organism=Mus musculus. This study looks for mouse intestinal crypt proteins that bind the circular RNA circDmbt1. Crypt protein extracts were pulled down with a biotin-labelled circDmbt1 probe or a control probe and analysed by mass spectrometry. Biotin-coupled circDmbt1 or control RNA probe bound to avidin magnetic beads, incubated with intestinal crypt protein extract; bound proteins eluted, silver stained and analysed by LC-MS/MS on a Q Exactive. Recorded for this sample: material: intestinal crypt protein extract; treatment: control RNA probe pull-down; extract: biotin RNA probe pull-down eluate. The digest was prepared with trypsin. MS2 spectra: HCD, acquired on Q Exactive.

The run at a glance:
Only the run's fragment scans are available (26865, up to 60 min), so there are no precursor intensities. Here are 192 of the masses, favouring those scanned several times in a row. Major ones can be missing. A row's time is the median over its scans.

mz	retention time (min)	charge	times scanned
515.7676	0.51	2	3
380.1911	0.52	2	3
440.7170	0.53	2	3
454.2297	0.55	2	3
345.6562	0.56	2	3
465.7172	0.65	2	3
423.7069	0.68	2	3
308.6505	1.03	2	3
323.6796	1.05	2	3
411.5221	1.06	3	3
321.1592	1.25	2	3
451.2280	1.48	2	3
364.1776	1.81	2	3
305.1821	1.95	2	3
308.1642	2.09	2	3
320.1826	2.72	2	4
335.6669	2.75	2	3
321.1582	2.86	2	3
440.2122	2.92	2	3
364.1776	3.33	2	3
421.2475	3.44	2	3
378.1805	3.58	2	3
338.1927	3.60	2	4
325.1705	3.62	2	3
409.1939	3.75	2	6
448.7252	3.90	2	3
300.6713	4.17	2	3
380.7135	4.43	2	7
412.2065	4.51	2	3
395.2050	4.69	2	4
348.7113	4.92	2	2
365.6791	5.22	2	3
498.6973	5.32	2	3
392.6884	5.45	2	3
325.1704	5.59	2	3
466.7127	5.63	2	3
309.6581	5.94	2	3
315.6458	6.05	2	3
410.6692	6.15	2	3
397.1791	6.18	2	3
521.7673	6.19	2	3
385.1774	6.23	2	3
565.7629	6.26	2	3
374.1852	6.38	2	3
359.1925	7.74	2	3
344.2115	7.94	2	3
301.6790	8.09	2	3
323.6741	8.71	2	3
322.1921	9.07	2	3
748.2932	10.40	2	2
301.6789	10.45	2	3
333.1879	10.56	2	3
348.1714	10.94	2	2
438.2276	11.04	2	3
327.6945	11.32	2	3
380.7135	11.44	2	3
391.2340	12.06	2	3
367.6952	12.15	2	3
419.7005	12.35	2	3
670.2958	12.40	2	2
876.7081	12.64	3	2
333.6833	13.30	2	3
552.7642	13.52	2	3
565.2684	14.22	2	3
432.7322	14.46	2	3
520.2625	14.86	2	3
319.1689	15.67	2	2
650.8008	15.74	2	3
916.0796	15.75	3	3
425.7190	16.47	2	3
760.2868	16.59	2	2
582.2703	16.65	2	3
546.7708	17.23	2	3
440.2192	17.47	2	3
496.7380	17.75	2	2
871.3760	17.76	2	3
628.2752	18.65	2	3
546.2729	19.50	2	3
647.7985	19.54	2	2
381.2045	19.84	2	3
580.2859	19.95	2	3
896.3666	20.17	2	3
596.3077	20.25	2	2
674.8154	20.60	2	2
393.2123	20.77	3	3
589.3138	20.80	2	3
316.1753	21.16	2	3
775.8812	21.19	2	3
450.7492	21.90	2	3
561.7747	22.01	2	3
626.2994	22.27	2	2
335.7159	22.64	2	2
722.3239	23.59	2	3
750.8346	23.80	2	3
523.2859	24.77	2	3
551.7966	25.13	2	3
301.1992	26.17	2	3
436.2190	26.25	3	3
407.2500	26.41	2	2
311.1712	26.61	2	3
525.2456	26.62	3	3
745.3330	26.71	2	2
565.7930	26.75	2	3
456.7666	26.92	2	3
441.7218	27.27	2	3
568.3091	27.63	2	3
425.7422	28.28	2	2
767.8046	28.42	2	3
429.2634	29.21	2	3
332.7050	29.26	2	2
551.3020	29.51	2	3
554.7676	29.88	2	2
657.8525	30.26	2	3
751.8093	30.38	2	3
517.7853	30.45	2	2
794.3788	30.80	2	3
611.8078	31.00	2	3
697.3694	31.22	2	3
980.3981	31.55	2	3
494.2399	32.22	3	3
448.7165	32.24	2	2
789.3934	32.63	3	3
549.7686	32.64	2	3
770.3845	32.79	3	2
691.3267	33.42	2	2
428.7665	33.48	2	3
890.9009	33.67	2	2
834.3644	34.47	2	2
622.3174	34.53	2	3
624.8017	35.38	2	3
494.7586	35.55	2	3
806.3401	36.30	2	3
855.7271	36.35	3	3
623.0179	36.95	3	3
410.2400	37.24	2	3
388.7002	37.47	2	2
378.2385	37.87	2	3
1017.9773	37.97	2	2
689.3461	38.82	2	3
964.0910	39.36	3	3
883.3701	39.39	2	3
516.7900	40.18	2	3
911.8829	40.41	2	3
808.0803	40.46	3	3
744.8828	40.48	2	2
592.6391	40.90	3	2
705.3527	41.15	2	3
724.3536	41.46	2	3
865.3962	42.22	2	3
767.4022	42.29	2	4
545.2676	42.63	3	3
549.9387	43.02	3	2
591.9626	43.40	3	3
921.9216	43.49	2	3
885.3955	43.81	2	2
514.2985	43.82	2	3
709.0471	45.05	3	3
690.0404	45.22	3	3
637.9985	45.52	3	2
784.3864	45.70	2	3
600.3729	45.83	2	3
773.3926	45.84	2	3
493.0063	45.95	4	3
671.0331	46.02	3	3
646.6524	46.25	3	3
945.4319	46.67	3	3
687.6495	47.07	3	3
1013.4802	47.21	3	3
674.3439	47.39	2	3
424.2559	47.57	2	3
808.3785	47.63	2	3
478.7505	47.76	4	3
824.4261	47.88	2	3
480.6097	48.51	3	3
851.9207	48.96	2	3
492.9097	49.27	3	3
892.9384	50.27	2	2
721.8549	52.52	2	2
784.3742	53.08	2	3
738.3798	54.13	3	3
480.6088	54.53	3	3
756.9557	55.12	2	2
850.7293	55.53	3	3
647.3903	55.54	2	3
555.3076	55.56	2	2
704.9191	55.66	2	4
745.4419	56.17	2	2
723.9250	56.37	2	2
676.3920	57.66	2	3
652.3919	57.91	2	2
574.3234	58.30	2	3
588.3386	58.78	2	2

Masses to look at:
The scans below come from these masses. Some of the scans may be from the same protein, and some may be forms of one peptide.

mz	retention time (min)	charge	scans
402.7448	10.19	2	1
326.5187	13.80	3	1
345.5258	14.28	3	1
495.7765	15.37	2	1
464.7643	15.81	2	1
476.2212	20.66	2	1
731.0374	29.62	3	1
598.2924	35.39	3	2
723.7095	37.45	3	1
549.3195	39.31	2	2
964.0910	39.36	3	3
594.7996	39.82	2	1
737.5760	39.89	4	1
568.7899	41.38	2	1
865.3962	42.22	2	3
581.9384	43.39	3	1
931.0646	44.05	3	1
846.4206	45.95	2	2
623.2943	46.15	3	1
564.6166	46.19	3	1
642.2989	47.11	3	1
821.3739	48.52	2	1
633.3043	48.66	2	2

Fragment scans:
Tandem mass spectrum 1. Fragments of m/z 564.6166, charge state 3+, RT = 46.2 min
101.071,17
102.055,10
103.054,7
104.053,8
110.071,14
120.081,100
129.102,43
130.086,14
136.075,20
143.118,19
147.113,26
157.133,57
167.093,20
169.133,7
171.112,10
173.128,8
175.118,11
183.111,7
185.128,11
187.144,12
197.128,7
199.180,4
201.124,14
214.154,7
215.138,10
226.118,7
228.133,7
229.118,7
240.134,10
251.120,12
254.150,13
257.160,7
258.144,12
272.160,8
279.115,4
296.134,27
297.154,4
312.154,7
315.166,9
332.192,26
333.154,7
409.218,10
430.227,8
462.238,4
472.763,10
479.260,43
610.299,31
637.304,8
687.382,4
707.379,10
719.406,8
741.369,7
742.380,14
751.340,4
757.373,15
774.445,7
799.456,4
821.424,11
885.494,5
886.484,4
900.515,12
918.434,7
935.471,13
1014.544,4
Proposed peptides:
- AITH[+57.0215]LNNNFMFGQK - 60%
- [+57.0215]-AITHLNNNFMFGQK - 10%
Positional isomers that this scan does not fully resolve.
Protein: Heterogeneous nuclear ribonucleoprotein L (Hnrnpl, Q8R081), if the peptide is right
Annotated peaks (first sequence): 101.071 Q immonium; 104.053 M immonium; 110.071 H immonium; 120.081 F immonium; 129.102 y1-H2O; 130.086 y1-NH3; 147.113 y1; 157.133 a2; 185.128 b2; 187.144 int. IT-CO; 197.128 int. IT-H2O; 215.138 int. IT; 228.133 int. LN; 240.134 y4^2+; 251.120 int. FM-CO; 257.160 y2-H2O; 258.144 y2-NH3; 279.115 int. FM; 296.134 int. TH[+57.0215]; 315.166 y3-NH3; 332.192 y3; 333.154 int. FGQ; 409.218 int. ITH[+57.0215]; 479.260 y4; 610.299 y5; 707.379 b6; 757.373 y6; 821.424 b7; 918.434 b8-NH3; 935.471 b8

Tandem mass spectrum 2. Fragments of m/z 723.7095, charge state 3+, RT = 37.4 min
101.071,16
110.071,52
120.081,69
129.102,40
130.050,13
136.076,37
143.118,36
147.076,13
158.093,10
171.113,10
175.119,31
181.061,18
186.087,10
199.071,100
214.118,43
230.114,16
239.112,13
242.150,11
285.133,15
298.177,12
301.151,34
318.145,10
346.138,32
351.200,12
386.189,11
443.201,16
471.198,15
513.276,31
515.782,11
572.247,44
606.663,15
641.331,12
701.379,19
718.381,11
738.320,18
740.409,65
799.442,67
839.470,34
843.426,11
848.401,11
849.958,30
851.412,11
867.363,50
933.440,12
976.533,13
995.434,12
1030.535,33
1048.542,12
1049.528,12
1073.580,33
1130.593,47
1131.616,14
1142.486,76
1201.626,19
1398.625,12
Proposed peptides:
- GEFHTPVTVAGPHVVQPSGPR - 99%
Protein: Diamine oxidase [copper-containing] (Aoc1, Q8JZQ5)
Annotated peaks: 101.071 Q immonium; 110.071 H immonium; 120.081 F immonium; 143.118 int. VA-CO; 158.093 y1-NH3; 171.113 int. VA; 175.119 y1; 239.112 int. HT; 285.133 int. FH; 298.177 int. TPV; 443.201 a4; 471.198 b4; 513.276 y5; 572.247 b5; 641.331 y6; 701.379 y14^2+; 740.409 y7; 799.442 y16^2+; 839.470 y8; 849.958 y17^2+; 851.412 b8-H2O; 976.533 y9; 1073.580 y10; 1130.593 y11; 1201.626 y12

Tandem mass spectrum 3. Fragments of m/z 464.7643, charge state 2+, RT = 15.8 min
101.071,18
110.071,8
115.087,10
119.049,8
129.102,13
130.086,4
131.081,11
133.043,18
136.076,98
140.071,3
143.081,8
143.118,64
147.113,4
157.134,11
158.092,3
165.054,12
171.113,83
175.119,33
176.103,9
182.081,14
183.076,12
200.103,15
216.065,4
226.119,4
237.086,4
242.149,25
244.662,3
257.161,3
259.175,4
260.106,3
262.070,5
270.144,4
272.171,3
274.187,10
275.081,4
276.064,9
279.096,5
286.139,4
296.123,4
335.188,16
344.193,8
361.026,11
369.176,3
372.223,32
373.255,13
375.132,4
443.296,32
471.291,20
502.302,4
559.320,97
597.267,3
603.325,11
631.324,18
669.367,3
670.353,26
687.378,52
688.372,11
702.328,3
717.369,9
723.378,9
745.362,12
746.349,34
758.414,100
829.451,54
Proposed peptides:
- VAAQGEVVR - 99%
Protein: Bifunctional glutamate/proline--tRNA ligase (Eprs1, Q8CGC7)
Annotated peaks: 101.071 Q immonium; 115.087 int. AA-CO; 143.081 int. AA; 143.118 a2; 158.092 y1-NH3; 171.113 b2; 175.119 y1; 200.103 int. AQ; 242.149 b3; 257.161 y2-NH3; 274.187 y2; 286.139 int. GEV; 335.188 y6-H2O^2+; 344.193 y6^2+; 373.255 y3; 502.302 y4; 559.320 y5; 669.367 y6-H2O; 670.353 y6-NH3; 687.378 y6; 758.414 y7; 829.451 y8

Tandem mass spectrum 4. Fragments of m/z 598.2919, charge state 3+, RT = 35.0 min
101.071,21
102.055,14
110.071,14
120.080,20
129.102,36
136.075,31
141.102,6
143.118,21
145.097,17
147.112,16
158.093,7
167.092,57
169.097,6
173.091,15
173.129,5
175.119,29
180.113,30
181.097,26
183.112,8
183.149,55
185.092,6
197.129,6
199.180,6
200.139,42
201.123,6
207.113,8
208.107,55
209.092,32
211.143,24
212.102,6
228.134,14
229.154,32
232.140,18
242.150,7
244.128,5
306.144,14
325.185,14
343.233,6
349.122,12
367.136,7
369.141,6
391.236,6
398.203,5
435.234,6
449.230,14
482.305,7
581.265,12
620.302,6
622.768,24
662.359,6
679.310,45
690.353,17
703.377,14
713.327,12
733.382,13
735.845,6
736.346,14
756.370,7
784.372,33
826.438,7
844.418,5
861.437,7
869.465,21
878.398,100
Proposed peptides:
- QPPLLGDH[+57.0215]PAEYGEGR - 75%
Protein: a variant or close relative of Heterogeneous nuclear ribonucleoprotein L (Hnrnpl, Q8R081), if the peptide is right
Annotated peaks: 101.071 a1; 102.055 E immonium; 110.071 H immonium; 136.075 Y immonium; 141.102 int. PA-CO; 158.093 y1-NH3; 169.097 int. PA; 175.119 y1; 181.097 y3^2+; 183.149 int. PL-CO; 208.107 b2-H2O; 209.092 b2-NH3; 211.143 int. PL; 232.140 y2; 306.144 b3-NH3; 367.136 int. GDH[+57.0215]; 449.230 b8-H2O^2+; 581.265 y5; 622.768 y11^2+; 679.310 y12^2+; 690.353 int. PLLGDH[+57.0215]; 703.377 b7-H2O; 735.845 y13^2+; 784.372 y14^2+; 878.398 y8

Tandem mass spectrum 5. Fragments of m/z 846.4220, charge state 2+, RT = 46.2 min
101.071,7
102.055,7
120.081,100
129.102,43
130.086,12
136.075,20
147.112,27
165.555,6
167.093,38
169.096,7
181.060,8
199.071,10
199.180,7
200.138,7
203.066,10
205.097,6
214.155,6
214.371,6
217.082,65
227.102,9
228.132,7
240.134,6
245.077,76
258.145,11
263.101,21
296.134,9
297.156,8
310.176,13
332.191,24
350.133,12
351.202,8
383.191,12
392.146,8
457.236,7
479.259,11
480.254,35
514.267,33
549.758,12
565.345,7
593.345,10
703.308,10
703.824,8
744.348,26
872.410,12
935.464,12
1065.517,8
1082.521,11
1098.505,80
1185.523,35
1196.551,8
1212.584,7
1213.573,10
Proposed peptides:
- AITH[+57.0215]LNNNFMFGQK - 70%
Protein: Heterogeneous nuclear ribonucleoprotein L (Hnrnpl, Q8R081), if the peptide is right
Annotated peaks: 101.071 Q immonium; 120.081 F immonium; 129.102 y1-H2O; 130.086 y1-NH3; 147.112 y1; 258.145 y2-NH3; 332.191 y3; 479.259 y4; 480.254 b4; 935.464 b8; 1065.517 b9-NH3; 1196.551 b10-NH3; 1212.584 y10; 1213.573 b10

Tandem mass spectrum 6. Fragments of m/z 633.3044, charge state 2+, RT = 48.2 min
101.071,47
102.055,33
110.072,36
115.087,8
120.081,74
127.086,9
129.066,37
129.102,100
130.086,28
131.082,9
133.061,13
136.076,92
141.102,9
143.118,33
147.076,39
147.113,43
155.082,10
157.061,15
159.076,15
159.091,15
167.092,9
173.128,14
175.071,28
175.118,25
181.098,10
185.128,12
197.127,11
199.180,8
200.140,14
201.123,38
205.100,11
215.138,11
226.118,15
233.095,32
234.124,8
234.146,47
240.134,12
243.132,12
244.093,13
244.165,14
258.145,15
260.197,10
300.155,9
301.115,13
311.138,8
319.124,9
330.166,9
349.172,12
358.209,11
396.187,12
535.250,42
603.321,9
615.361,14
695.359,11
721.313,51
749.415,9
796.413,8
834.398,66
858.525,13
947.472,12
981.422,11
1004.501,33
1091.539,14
Proposed peptides:
- SSSGLLE[+57.0215]WDSK - 90%
Protein: Heterogeneous nuclear ribonucleoprotein L (Hnrnpl, Q8R081)
Annotated peaks: 129.102 y1-H2O; 130.086 y1-NH3; 147.076 a2; 147.113 y1; 157.061 b2-H2O; 159.091 W immonium; 175.071 b2; 234.146 y2; 240.134 int. SGL-H2O; 244.093 b3-H2O; 258.145 int. SGL; 301.115 b4-H2O; 319.124 b4; 349.172 y3; 535.250 y4; 721.313 y5; 834.398 y6; 1004.501 y8; 1091.539 y9

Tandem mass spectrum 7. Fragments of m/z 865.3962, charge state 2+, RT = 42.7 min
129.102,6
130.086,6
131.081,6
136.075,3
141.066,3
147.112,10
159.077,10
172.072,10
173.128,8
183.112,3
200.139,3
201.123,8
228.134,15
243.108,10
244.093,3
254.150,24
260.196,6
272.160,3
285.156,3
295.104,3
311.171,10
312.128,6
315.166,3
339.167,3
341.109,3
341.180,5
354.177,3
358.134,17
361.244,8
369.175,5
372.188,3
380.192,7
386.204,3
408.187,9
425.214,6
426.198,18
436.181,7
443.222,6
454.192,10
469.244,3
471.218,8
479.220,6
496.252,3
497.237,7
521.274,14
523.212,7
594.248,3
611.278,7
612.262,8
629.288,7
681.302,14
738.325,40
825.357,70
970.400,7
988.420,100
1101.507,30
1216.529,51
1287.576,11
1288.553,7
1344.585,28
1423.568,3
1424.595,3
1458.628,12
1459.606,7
Proposed peptides:
- ASLNGADIYSGC[+57.0215]C[+57.0215]TLK - 99%
Protein: Heterogeneous nuclear ribonucleoprotein L (Hnrnpl, Q8R081)
Annotated peaks: 129.102 y1-H2O; 130.086 y1-NH3; 131.081 a2; 136.075 Y immonium; 141.066 b2-H2O; 147.112 y1; 159.077 b2; 172.072 int. NG; 173.128 int. SL-CO; 183.112 int. SL-H2O; 200.139 int. LN-CO; 201.123 int. SL; 228.134 int. LN; 243.108 int. NGA; 244.093 int. GAD; 254.150 b3-H2O; 260.196 y2; 272.160 b3; 285.156 int. LNG; 315.166 int. SLN; 358.134 int. NGAD; 361.244 y3; 369.175 b4-NH3; 372.188 int. SLNG; 386.204 b4; 425.214 b5-H2O; 426.198 b5-NH3; 443.222 b5; 496.252 b6-H2O; 497.237 b6-NH3; 521.274 y4; 611.278 b7-H2O; 612.262 b7-NH3; 629.288 b7; 681.302 y5; 738.325 y6; 825.357 y7; 970.400 y8-H2O; 988.420 y8; 1101.507 y9; 1216.529 y10; 1287.576 y11; 1344.585 y12; 1458.628 y13

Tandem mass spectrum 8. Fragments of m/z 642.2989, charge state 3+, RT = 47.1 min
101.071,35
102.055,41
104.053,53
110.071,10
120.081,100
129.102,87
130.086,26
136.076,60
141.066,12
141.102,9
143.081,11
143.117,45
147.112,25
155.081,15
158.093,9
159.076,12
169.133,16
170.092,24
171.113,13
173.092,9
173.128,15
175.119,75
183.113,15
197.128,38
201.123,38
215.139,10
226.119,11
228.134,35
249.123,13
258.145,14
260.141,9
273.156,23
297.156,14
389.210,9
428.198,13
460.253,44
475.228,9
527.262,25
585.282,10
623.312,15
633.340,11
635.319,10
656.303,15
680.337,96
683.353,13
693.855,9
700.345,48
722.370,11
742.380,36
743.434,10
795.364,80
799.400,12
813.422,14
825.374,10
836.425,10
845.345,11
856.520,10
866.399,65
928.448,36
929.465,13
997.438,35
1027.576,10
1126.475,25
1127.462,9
Proposed peptides:
- [+57.0215]-SKPGAAMVEMADGYAVDR - 60%
- SK[+57.0215]PGAAMVEMADGYAVDR - 10%
Positional isomers that this scan does not fully resolve.
Protein: Heterogeneous nuclear ribonucleoprotein L (Hnrnpl, Q8R081), if the peptide is right
Annotated peaks (first sequence): 102.055 E immonium; 104.053 M immonium; 136.076 Y immonium; 143.081 int. AA; 143.117 int. AV-CO; 155.081 int. PG; 158.093 y1-NH3; 171.113 int. AV; 175.119 y1; 226.119 int. PGA; 273.156 b2; 297.156 int. PGAA; 389.210 y3; 428.198 int. PGAAM; 460.253 y4; 527.262 int. PGAAMV; 623.312 y5; 680.337 y6; 700.345 b7; 795.364 y7; 799.400 b8; 866.399 y8; 928.448 b9; 997.438 y9; 1126.475 y10

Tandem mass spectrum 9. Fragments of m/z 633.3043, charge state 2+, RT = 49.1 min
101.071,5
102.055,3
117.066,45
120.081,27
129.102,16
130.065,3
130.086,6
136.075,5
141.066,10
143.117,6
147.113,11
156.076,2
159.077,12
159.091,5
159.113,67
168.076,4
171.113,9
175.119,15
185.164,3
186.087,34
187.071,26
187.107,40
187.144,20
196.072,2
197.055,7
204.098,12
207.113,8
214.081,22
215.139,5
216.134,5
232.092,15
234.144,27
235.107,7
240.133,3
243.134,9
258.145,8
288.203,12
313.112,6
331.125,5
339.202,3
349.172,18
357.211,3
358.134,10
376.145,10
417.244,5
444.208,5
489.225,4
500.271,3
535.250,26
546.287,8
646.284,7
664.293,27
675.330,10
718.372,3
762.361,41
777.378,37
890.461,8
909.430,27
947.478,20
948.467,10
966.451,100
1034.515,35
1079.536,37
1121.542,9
The same precursor as scan 6. A modification may sit on another residue here, which would move the fragments between the two sites. The peaks in common include scan 6's y1, y2, y3 and y4.
Proposed peptides:
- [+57.0215]-SSSGLLEWDSK - 85%
Protein: Heterogeneous nuclear ribonucleoprotein L (Hnrnpl, Q8R081)
Annotated peaks: 102.055 E immonium; 117.066 a1; 129.102 y1-H2O; 130.086 y1-NH3; 147.113 y1; 159.091 W immonium; 204.098 a2; 214.081 b2-H2O; 216.134 y2-H2O; 232.092 b2; 234.144 y2; 240.133 int. SGL-H2O; 258.145 int. SGL; 349.172 y3; 358.134 b4-H2O; 376.145 b4; 489.225 b5; 535.250 y4; 646.284 y5-H2O; 664.293 y5; 777.378 y6; 890.461 y7; 947.478 y8; 1034.515 y9; 1121.542 y10

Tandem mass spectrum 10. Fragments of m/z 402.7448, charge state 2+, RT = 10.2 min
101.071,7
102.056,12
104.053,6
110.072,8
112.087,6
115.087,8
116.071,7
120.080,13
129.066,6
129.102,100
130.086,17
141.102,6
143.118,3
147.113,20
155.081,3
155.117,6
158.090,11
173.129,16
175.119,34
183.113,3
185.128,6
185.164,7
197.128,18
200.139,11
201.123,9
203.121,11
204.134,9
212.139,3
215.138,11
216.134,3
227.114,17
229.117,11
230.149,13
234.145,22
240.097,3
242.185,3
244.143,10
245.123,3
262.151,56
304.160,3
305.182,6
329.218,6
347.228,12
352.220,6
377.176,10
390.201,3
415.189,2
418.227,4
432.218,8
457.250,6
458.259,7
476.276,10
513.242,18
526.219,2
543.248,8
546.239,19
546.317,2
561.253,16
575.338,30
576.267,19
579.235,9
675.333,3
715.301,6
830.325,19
Proposed peptides:
- TKVEISK - 99%
Protein: Bifunctional glutamate/proline--tRNA ligase (Eprs1, Q8CGC7)
Annotated peaks: 102.056 E immonium; 129.102 y1-H2O; 130.086 y1-NH3; 147.113 y1; 212.139 b2-H2O; 216.134 y2-H2O; 230.149 b2; 234.145 y2; 329.218 b3; 347.228 y3; 352.220 y6^2+; 458.259 b4; 575.338 y5

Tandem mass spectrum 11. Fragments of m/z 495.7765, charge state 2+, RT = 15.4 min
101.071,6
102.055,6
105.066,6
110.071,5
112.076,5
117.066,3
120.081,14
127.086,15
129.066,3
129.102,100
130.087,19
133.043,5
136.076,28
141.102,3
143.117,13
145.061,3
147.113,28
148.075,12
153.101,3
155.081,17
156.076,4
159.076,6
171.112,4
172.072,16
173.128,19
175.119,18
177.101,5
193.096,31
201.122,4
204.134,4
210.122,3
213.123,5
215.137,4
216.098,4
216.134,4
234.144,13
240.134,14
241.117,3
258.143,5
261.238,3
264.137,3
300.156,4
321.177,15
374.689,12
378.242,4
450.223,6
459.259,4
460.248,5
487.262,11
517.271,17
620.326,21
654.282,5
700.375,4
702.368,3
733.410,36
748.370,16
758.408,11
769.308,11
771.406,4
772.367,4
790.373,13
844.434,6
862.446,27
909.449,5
Proposed peptides:
- KELGLESSK - 99%
Protein: Diamine oxidase [copper-containing] (Aoc1, Q8JZQ5)
Annotated peaks: 102.055 E immonium; 129.102 y1-H2O; 130.087 y1-NH3; 147.113 y1; 216.134 y2-H2O; 234.144 y2; 240.134 b2-H2O; 241.117 b2-NH3; 258.143 b2; 300.156 int. ELG; 321.177 y3; 450.223 y4; 487.262 prec-NH3^2+; 620.326 y6; 733.410 y7; 844.434 b8; 862.446 y8

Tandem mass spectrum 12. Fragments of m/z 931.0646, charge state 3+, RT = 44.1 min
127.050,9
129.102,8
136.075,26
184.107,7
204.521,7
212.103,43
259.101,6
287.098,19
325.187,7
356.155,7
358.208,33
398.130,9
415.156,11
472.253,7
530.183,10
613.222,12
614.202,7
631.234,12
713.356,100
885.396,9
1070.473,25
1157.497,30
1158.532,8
Proposed peptides:
- [+57.0215]-NDQDTWDYTNPNLSGQGDPGSNPNK - 40%
Protein: Heterogeneous nuclear ribonucleoprotein L (Hnrnpl, Q8R081), if the peptide is right
Annotated peaks: 129.102 y1-H2O; 136.075 Y immonium; 184.107 int. NP-CO; 212.103 int. NP; 259.101 a2; 287.098 b2; 325.187 int. PNL; 356.155 int. PGSN; 358.208 y3; 398.130 b3-NH3; 415.156 b3; 472.253 y4; 530.183 b4; 613.222 b5-H2O; 614.202 b5-NH3; 631.234 b5; 713.356 y7; 885.396 y9; 1070.473 y11; 1157.497 y12

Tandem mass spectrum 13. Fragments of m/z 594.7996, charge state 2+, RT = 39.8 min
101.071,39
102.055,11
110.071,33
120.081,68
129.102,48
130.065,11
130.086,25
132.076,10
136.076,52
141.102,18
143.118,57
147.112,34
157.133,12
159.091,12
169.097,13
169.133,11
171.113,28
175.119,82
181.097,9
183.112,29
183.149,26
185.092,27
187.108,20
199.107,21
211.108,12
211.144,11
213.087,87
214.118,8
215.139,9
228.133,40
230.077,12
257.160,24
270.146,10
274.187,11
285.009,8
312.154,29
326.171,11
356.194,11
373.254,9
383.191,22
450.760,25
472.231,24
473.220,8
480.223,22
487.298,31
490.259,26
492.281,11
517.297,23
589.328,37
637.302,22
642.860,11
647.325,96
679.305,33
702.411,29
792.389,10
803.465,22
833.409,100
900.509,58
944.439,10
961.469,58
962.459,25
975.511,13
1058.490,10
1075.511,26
Proposed peptides:
- LNQWC[+57.0215]NVVR - 99%
Protein: Bifunctional glutamate/proline--tRNA ligase (Eprs1, Q8CGC7)
Annotated peaks: 101.071 Q immonium; 159.091 W immonium; 175.119 y1; 211.108 b2-NH3; 228.133 b2; 257.160 y2-NH3; 274.187 y2; 356.194 b3; 373.254 y3; 473.220 int. C[+57.0215]NVV; 487.298 y4; 647.325 y5; 833.409 y6; 944.439 y7-NH3; 961.469 y7; 1058.490 y8-NH3; 1075.511 y8

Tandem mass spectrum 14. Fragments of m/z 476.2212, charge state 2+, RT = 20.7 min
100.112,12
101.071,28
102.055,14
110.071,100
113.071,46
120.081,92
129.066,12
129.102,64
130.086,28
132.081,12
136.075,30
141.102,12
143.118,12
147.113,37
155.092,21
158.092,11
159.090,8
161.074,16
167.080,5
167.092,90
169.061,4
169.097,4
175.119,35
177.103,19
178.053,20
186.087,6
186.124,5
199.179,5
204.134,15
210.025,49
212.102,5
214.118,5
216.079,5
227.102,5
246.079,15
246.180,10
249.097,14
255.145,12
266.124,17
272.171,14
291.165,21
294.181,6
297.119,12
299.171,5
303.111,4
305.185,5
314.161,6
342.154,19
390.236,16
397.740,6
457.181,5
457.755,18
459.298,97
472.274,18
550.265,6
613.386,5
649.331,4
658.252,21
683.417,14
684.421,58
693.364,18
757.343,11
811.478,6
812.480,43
Proposed peptides:
- H[+57.0215]FDSNFK - 55%
- [+57.0215]-HFDSNFK - 15%
Positional isomers that this scan does not fully resolve.
Protein: Diamine oxidase [copper-containing] (Aoc1, Q8JZQ5), if the peptide is right
Annotated peaks (first sequence): 110.071 H immonium; 120.081 F immonium; 129.102 y1-H2O; 130.086 y1-NH3; 147.113 y1; 167.092 a1; 294.181 y2; 314.161 a2; 342.154 b2; 457.181 b3; 658.252 b5; 757.343 y6

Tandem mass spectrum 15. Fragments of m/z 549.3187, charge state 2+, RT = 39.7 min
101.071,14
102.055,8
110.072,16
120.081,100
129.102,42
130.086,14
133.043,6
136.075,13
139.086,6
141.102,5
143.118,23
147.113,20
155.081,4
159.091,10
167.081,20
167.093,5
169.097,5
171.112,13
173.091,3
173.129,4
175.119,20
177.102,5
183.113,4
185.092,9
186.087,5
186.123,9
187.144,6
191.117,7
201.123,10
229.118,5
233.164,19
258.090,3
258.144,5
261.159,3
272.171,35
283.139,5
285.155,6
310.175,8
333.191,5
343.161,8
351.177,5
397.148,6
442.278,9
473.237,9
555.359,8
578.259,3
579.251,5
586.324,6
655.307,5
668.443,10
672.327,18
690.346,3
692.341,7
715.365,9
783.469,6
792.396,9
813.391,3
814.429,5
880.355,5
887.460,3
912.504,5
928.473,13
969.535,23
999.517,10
Proposed peptides:
- KGEDILGPLR - 90%
Protein: Methionine--tRNA ligase, cytoplasmic (Mars1, Q68FL6)
Annotated peaks: 102.055 E immonium; 169.097 b2-NH3; 175.119 y1; 186.123 b2; 442.278 y4; 555.359 y5; 668.443 y6; 783.469 y7; 912.504 y8; 969.535 y9
Probable second peptide in the scan: VANVELYYK, 2+, precursor 549.80. Ions: 147.113 y1; 171.112 b2; 285.155 b3; 310.175 y2; 473.237 y3; 586.324 y4; 715.365 y5; 814.429 y6; 928.473 y7; 999.517 y8

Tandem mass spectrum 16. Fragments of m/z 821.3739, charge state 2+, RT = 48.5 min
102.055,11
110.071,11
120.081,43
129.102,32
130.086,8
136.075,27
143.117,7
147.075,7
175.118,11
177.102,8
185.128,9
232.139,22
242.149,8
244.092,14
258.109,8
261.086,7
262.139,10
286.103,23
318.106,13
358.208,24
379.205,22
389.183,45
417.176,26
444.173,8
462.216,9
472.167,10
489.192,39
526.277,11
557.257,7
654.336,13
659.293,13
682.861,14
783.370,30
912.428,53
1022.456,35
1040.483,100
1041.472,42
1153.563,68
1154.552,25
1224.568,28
Proposed peptides:
- SSENAIQEEQFFGR - 90%
Protein: Phospholipase D1 (Pld1, Q9Z280)
Annotated peaks: 102.055 E immonium; 120.081 F immonium; 147.075 a2; 175.118 y1; 185.128 int. AI; 232.139 y2; 242.149 int. IQ; 244.092 int. EN; 258.109 int. QE; 286.103 b3-H2O; 379.205 y3; 472.167 b5-NH3; 489.192 b5; 526.277 y4; 654.336 y5; 783.370 y6; 912.428 y7; 1022.456 y8-H2O; 1040.483 y8; 1153.563 y9

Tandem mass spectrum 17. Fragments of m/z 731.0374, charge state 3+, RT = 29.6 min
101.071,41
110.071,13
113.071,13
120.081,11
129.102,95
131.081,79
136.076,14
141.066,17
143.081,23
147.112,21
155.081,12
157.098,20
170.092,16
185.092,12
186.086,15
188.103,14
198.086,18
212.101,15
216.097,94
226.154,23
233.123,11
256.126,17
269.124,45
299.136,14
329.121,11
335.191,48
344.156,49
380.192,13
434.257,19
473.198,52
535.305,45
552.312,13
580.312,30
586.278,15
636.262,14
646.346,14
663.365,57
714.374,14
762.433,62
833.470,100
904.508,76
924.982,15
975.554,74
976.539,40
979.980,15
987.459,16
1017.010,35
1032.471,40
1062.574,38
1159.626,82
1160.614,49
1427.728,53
Proposed peptides:
- [+57.0215]-TGQEYKPGNPSAAAVQTVSTK - 90%
Protein: Bifunctional glutamate/proline--tRNA ligase (Eprs1, Q8CGC7)
Annotated peaks: 101.071 Q immonium; 129.102 y1-H2O; 131.081 a1; 136.076 Y immonium; 143.081 int. AA; 147.112 y1; 155.081 int. PG; 157.098 int. PS-CO; 185.092 int. PS; 186.086 int. GQ; 188.103 a2; 198.086 b2-H2O; 212.101 int. NP; 216.097 b2; 226.154 int. KP; 256.126 int. PSA; 269.124 int. PGN; 299.136 int. NPS; 335.191 y3; 344.156 b3; 434.257 y4; 473.198 b4; 535.305 y5; 580.312 y12^2+; 636.262 b5; 663.365 y6; 714.374 y15^2+; 762.433 y7; 833.470 y8; 904.508 y9; 975.554 y10; 979.980 y19-NH3^2+; 1017.010 y20^2+; 1032.471 b9; 1062.574 y11; 1159.626 y12; 1427.728 y15

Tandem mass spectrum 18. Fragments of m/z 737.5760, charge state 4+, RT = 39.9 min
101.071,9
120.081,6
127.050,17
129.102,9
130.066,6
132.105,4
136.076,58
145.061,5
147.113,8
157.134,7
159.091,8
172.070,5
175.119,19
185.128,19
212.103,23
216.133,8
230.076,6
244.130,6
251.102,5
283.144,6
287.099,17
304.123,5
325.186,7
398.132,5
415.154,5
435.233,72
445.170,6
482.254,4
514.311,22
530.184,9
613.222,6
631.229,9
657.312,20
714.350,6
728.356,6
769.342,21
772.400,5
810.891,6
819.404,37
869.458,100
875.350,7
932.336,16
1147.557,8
Proposed peptides:
- [+57.0215]-NDQDTWDYTNPNLSGQGDPGSNPNKR - 40%
Protein: Heterogeneous nuclear ribonucleoprotein L (Hnrnpl, Q8R081), if the peptide is right
Annotated peaks: 101.071 Q immonium; 127.050 int. SG-H2O; 136.076 Y immonium; 145.061 int. SG; 159.091 W immonium; 172.070 b1; 175.119 y1; 212.103 int. NP; 287.099 b2; 325.186 int. PNL; 398.132 b3-NH3; 415.154 b3; 435.233 y8^2+; 514.311 y4; 530.184 b4; 613.222 b5-H2O; 631.229 b5; 657.312 y13^2+; 772.400 y7; 810.891 y16-NH3^2+; 819.404 y16^2+; 869.458 y8; 932.336 b7

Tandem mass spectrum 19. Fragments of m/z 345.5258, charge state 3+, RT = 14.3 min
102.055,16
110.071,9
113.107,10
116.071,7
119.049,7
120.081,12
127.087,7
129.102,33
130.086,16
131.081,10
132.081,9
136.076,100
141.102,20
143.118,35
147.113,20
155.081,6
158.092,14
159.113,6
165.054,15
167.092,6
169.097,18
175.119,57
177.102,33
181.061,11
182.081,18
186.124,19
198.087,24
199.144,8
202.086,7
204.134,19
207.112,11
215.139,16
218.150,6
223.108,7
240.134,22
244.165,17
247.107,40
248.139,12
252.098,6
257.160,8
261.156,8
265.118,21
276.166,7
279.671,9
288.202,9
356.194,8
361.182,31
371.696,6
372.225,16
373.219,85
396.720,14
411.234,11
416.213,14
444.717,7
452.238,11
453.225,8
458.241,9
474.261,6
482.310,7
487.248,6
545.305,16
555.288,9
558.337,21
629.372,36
Proposed peptides:
- IEYAK[+57.0215]PTR - 90%
Protein: Heterogeneous nuclear ribonucleoprotein L (Hnrnpl, Q8R081)
Annotated peaks: 102.055 E immonium; 136.076 Y immonium; 158.092 y1-NH3; 175.119 y1; 215.139 a2; 276.166 y2; 279.671 y4^2+; 356.194 y3-NH3; 373.219 y3; 396.720 y6^2+; 452.238 y7-H2O^2+; 558.337 y4; 629.372 y5

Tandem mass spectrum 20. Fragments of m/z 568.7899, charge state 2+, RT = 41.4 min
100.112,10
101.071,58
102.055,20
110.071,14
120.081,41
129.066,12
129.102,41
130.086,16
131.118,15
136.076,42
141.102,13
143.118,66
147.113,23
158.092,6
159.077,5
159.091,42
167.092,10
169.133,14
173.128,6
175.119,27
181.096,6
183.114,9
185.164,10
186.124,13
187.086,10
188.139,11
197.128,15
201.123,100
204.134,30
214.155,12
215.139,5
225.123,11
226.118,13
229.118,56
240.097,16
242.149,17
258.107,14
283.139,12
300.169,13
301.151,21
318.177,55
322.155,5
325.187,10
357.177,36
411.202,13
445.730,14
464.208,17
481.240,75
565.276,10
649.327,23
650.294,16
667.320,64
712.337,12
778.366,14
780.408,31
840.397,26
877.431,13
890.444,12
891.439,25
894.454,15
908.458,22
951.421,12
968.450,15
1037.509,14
Proposed peptides:
- VEQLWYNGK - 99%
Protein: Diamine oxidase [copper-containing] (Aoc1, Q8JZQ5)
Annotated peaks: 101.071 Q immonium; 102.055 E immonium; 129.102 y1-H2O; 130.086 y1-NH3; 136.076 Y immonium; 147.113 y1; 159.091 W immonium; 186.124 y2-H2O; 201.123 a2; 204.134 y2; 214.155 int. QL-CO; 229.118 b2; 240.097 int. EQ-H2O; 242.149 int. QL; 258.107 int. EQ; 300.169 y3-H2O; 301.151 y3-NH3; 318.177 y3; 357.177 b3; 481.240 y4; 650.294 y5-NH3; 667.320 y5; 780.408 y6; 891.439 y7-NH3; 908.458 y7; 1037.509 y8

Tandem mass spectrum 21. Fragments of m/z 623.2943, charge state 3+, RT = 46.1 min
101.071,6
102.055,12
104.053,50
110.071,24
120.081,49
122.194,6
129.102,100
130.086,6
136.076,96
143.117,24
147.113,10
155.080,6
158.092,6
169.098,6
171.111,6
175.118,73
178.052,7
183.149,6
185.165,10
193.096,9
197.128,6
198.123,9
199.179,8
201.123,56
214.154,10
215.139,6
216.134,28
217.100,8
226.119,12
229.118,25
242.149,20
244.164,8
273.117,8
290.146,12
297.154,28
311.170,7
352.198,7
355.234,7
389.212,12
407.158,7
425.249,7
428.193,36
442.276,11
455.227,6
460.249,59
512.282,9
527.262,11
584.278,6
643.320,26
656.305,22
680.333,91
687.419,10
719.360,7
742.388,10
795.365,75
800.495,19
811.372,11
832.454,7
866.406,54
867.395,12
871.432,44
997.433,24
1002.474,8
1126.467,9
Proposed peptides:
- SKPGAAMVEMADGYAVDR - 99%
Protein: Heterogeneous nuclear ribonucleoprotein L (Hnrnpl, Q8R081)
Annotated peaks: 102.055 E immonium; 104.053 M immonium; 136.076 Y immonium; 143.117 int. AV-CO; 155.080 int. PG; 158.092 y1-NH3; 171.111 int. AV; 175.118 y1; 198.123 b2-H2O; 201.123 int. VE-CO; 216.134 b2; 226.119 int. PGA; 229.118 int. VE; 273.117 y2-NH3; 290.146 y2; 297.154 int. PGAA; 352.198 b4-H2O; 389.212 y3; 407.158 int. ADGY; 428.193 int. PGAAM; 460.249 y4; 512.282 b6; 527.262 int. PGAAMV; 643.320 b7; 680.333 y6; 742.388 b8; 795.365 y7; 866.406 y8; 871.432 b9; 997.433 y9; 1002.474 b10; 1126.467 y10

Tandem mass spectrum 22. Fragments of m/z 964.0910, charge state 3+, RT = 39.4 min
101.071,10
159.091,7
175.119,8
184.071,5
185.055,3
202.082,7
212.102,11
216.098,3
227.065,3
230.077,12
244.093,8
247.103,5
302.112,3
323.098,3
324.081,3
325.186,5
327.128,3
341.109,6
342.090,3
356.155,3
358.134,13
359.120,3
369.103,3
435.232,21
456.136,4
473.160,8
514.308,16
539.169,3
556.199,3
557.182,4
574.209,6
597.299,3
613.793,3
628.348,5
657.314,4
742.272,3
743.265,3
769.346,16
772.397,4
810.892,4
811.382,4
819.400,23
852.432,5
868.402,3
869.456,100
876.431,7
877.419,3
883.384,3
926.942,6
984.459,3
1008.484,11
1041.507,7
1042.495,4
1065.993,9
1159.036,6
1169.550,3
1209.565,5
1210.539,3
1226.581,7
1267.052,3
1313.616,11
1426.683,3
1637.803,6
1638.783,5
Proposed peptides:
- NDQDTWDYTNPNLSGQGDPGSNPNKR - 99%
Protein: Heterogeneous nuclear ribonucleoprotein L (Hnrnpl, Q8R081)
Annotated peaks: 101.071 Q immonium; 159.091 W immonium; 175.119 y1; 202.082 a2; 212.102 int. NP; 216.098 int. TN; 230.077 b2; 244.093 int. DQ; 302.112 int. WD; 325.186 int. PNL; 327.128 int. GDPG; 341.109 b3-NH3; 356.155 int. PGSN; 358.134 b3; 359.120 int. DQD; 435.232 y8^2+; 456.136 b4-NH3; 473.160 b4; 514.308 y4; 556.199 b5-H2O; 557.182 b5-NH3; 574.209 b5; 597.299 int. PNLSGQ; 613.793 y12^2+; 628.348 y5; 657.314 y13^2+; 742.272 b6-H2O; 743.265 b6-NH3; 772.397 y7; 810.892 y16-NH3^2+; 819.400 y16^2+; 852.432 y8-NH3; 869.456 y8; 876.431 y17^2+; 926.942 y18^2+; 1008.484 y19^2+; 1041.507 y10; 1065.993 y20^2+; 1159.036 y21^2+; 1169.550 y11; 1209.565 y22^2+; 1226.581 y12; 1267.052 y23^2+; 1313.616 y13; 1426.683 y14; 1637.803 y16

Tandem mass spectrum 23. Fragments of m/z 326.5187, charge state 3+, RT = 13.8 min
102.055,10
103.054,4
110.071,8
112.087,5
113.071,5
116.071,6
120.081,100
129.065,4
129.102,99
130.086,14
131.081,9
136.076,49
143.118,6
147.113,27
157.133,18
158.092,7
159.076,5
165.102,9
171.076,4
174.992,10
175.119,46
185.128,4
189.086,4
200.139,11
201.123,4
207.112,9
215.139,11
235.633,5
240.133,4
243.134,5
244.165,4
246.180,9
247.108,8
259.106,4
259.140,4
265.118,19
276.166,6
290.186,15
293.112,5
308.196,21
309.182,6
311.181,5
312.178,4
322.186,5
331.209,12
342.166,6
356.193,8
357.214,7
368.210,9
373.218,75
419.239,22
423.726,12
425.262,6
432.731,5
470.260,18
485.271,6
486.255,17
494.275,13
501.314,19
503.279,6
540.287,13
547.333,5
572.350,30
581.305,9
Relative to scan 19, the neutral mass is about 57.02 Da lighter. Recurring here: that scan's y1, y2 and y3. Moved by the same mass, divided by the ion's charge: scan 19's y4 to 501.314, y5 to 572.350, y6^2+ to 368.210.
Proposed peptides:
- IEYAKPTR - 99%
Protein: Heterogeneous nuclear ribonucleoprotein L (Hnrnpl, Q8R081)
Annotated peaks: 102.055 E immonium; 112.087 R-NH3 immonium; 136.076 Y immonium; 158.092 y1-NH3; 175.119 y1; 215.139 a2; 243.134 b2; 259.140 y2-NH3; 276.166 y2; 356.193 y3-NH3; 368.210 y6^2+; 373.218 y3; 423.726 y7-H2O^2+; 432.731 y7^2+; 501.314 y4; 572.350 y5

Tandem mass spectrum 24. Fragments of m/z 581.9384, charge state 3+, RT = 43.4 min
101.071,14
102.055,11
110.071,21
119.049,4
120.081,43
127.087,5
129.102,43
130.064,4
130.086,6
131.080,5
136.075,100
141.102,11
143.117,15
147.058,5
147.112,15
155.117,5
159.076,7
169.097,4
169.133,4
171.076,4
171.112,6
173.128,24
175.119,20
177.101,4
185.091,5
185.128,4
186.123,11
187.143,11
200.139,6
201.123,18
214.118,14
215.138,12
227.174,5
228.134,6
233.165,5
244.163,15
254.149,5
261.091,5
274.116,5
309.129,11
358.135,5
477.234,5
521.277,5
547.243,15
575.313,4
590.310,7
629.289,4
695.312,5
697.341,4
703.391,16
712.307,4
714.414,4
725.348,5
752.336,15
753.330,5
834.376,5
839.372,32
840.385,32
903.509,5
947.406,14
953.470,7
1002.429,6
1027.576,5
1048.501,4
Compared with scan 7, the neutral mass is about 14.02 Da heavier. Shared peaks include scan 7's b2, b7, y1 and y4. Moved by the same mass: that scan's y5 to 695.312, y6 to 752.336, y7 to 839.372, y8 to 1002.429.
Proposed peptides:
- ASLNGADIYSGC[+71.0371]C[+57.0215]TLK - 90%
Protein: Heterogeneous nuclear ribonucleoprotein L (Hnrnpl, Q8R081)
Annotated peaks: 129.102 y1-H2O; 130.086 y1-NH3; 131.080 a2; 136.075 Y immonium; 147.112 y1; 159.076 b2; 244.163 a3; 254.149 b3-H2O; 358.135 int. NGAD; 521.277 y4; 629.289 b7; 695.312 y5; 725.348 b8-NH3; 752.336 y6; 839.372 y7; 1002.429 y8

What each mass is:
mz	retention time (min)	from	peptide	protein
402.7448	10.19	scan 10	TKVEISK	Eprs1
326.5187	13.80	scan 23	IEYAKPTR	Hnrnpl
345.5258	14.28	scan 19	IEYAK[+57.0215]PTR	Hnrnpl
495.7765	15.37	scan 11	KELGLESSK	Aoc1
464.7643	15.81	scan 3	VAAQGEVVR	Eprs1
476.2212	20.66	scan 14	H[+57.0215]FDSNFK (uncertain)	Aoc1, if the peptide is right
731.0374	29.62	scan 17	[+57.0215]-TGQEYKPGNPSAAAVQTVSTK	Eprs1
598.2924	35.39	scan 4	QPPLLGDH[+57.0215]PAEYGEGR (uncertain)	a variant or close relative of Hnrnpl, if the peptide is right
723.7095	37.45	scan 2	GEFHTPVTVAGPHVVQPSGPR	Aoc1
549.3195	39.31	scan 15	KGEDILGPLR	Mars1
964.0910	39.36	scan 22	NDQDTWDYTNPNLSGQGDPGSNPNKR	Hnrnpl
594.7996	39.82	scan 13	LNQWC[+57.0215]NVVR	Eprs1
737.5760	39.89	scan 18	[+57.0215]-NDQDTWDYTNPNLSGQGDPGSNPNKR (only a guess)	Hnrnpl, if the peptide is right
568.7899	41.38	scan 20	VEQLWYNGK	Aoc1
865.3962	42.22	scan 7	ASLNGADIYSGC[+57.0215]C[+57.0215]TLK	Hnrnpl
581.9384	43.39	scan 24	ASLNGADIYSGC[+71.0371]C[+57.0215]TLK	Hnrnpl
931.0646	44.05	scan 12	[+57.0215]-NDQDTWDYTNPNLSGQGDPGSNPNK (only a guess)	Hnrnpl, if the peptide is right
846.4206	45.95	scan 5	AITH[+57.0215]LNNNFMFGQK (uncertain)	Hnrnpl, if the peptide is right
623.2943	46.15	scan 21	SKPGAAMVEMADGYAVDR	Hnrnpl
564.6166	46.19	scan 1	AITH[+57.0215]LNNNFMFGQK (uncertain)	Hnrnpl, if the peptide is right
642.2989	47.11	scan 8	[+57.0215]-SKPGAAMVEMADGYAVDR (uncertain)	Hnrnpl, if the peptide is right
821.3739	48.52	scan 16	SSENAIQEEQFFGR	Pld1
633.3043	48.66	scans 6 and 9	SSSGLLE[+57.0215]WDSK	Hnrnpl

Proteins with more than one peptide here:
- Scans 2, 11 and 20: 3 peptides of Diamine oxidase [copper-containing] (Aoc1, Q8JZQ5). These scans cover residues 52-60, 233-241 and 289-309 of its 751 residues. Scan 14 may belong here too.
- Scans 3, 10, 13 and 17: 4 peptides of Bifunctional glutamate/proline--tRNA ligase (Eprs1, Q8CGC7). These scans cover residues 719-725, 795-815, 830-838 and 1144-1152 of its 1512 residues.
- Scans 6, 7, 9, 19, 21, 22, 23 and 24: 5 peptides of Heterogeneous nuclear ribonucleoprotein L (Hnrnpl, Q8R081). These scans cover residues 246-269, 275-300, 414-431 and 539-549 of its 586 residues. Scans 1, 4, 5, 8, 12 and 18 may belong here too.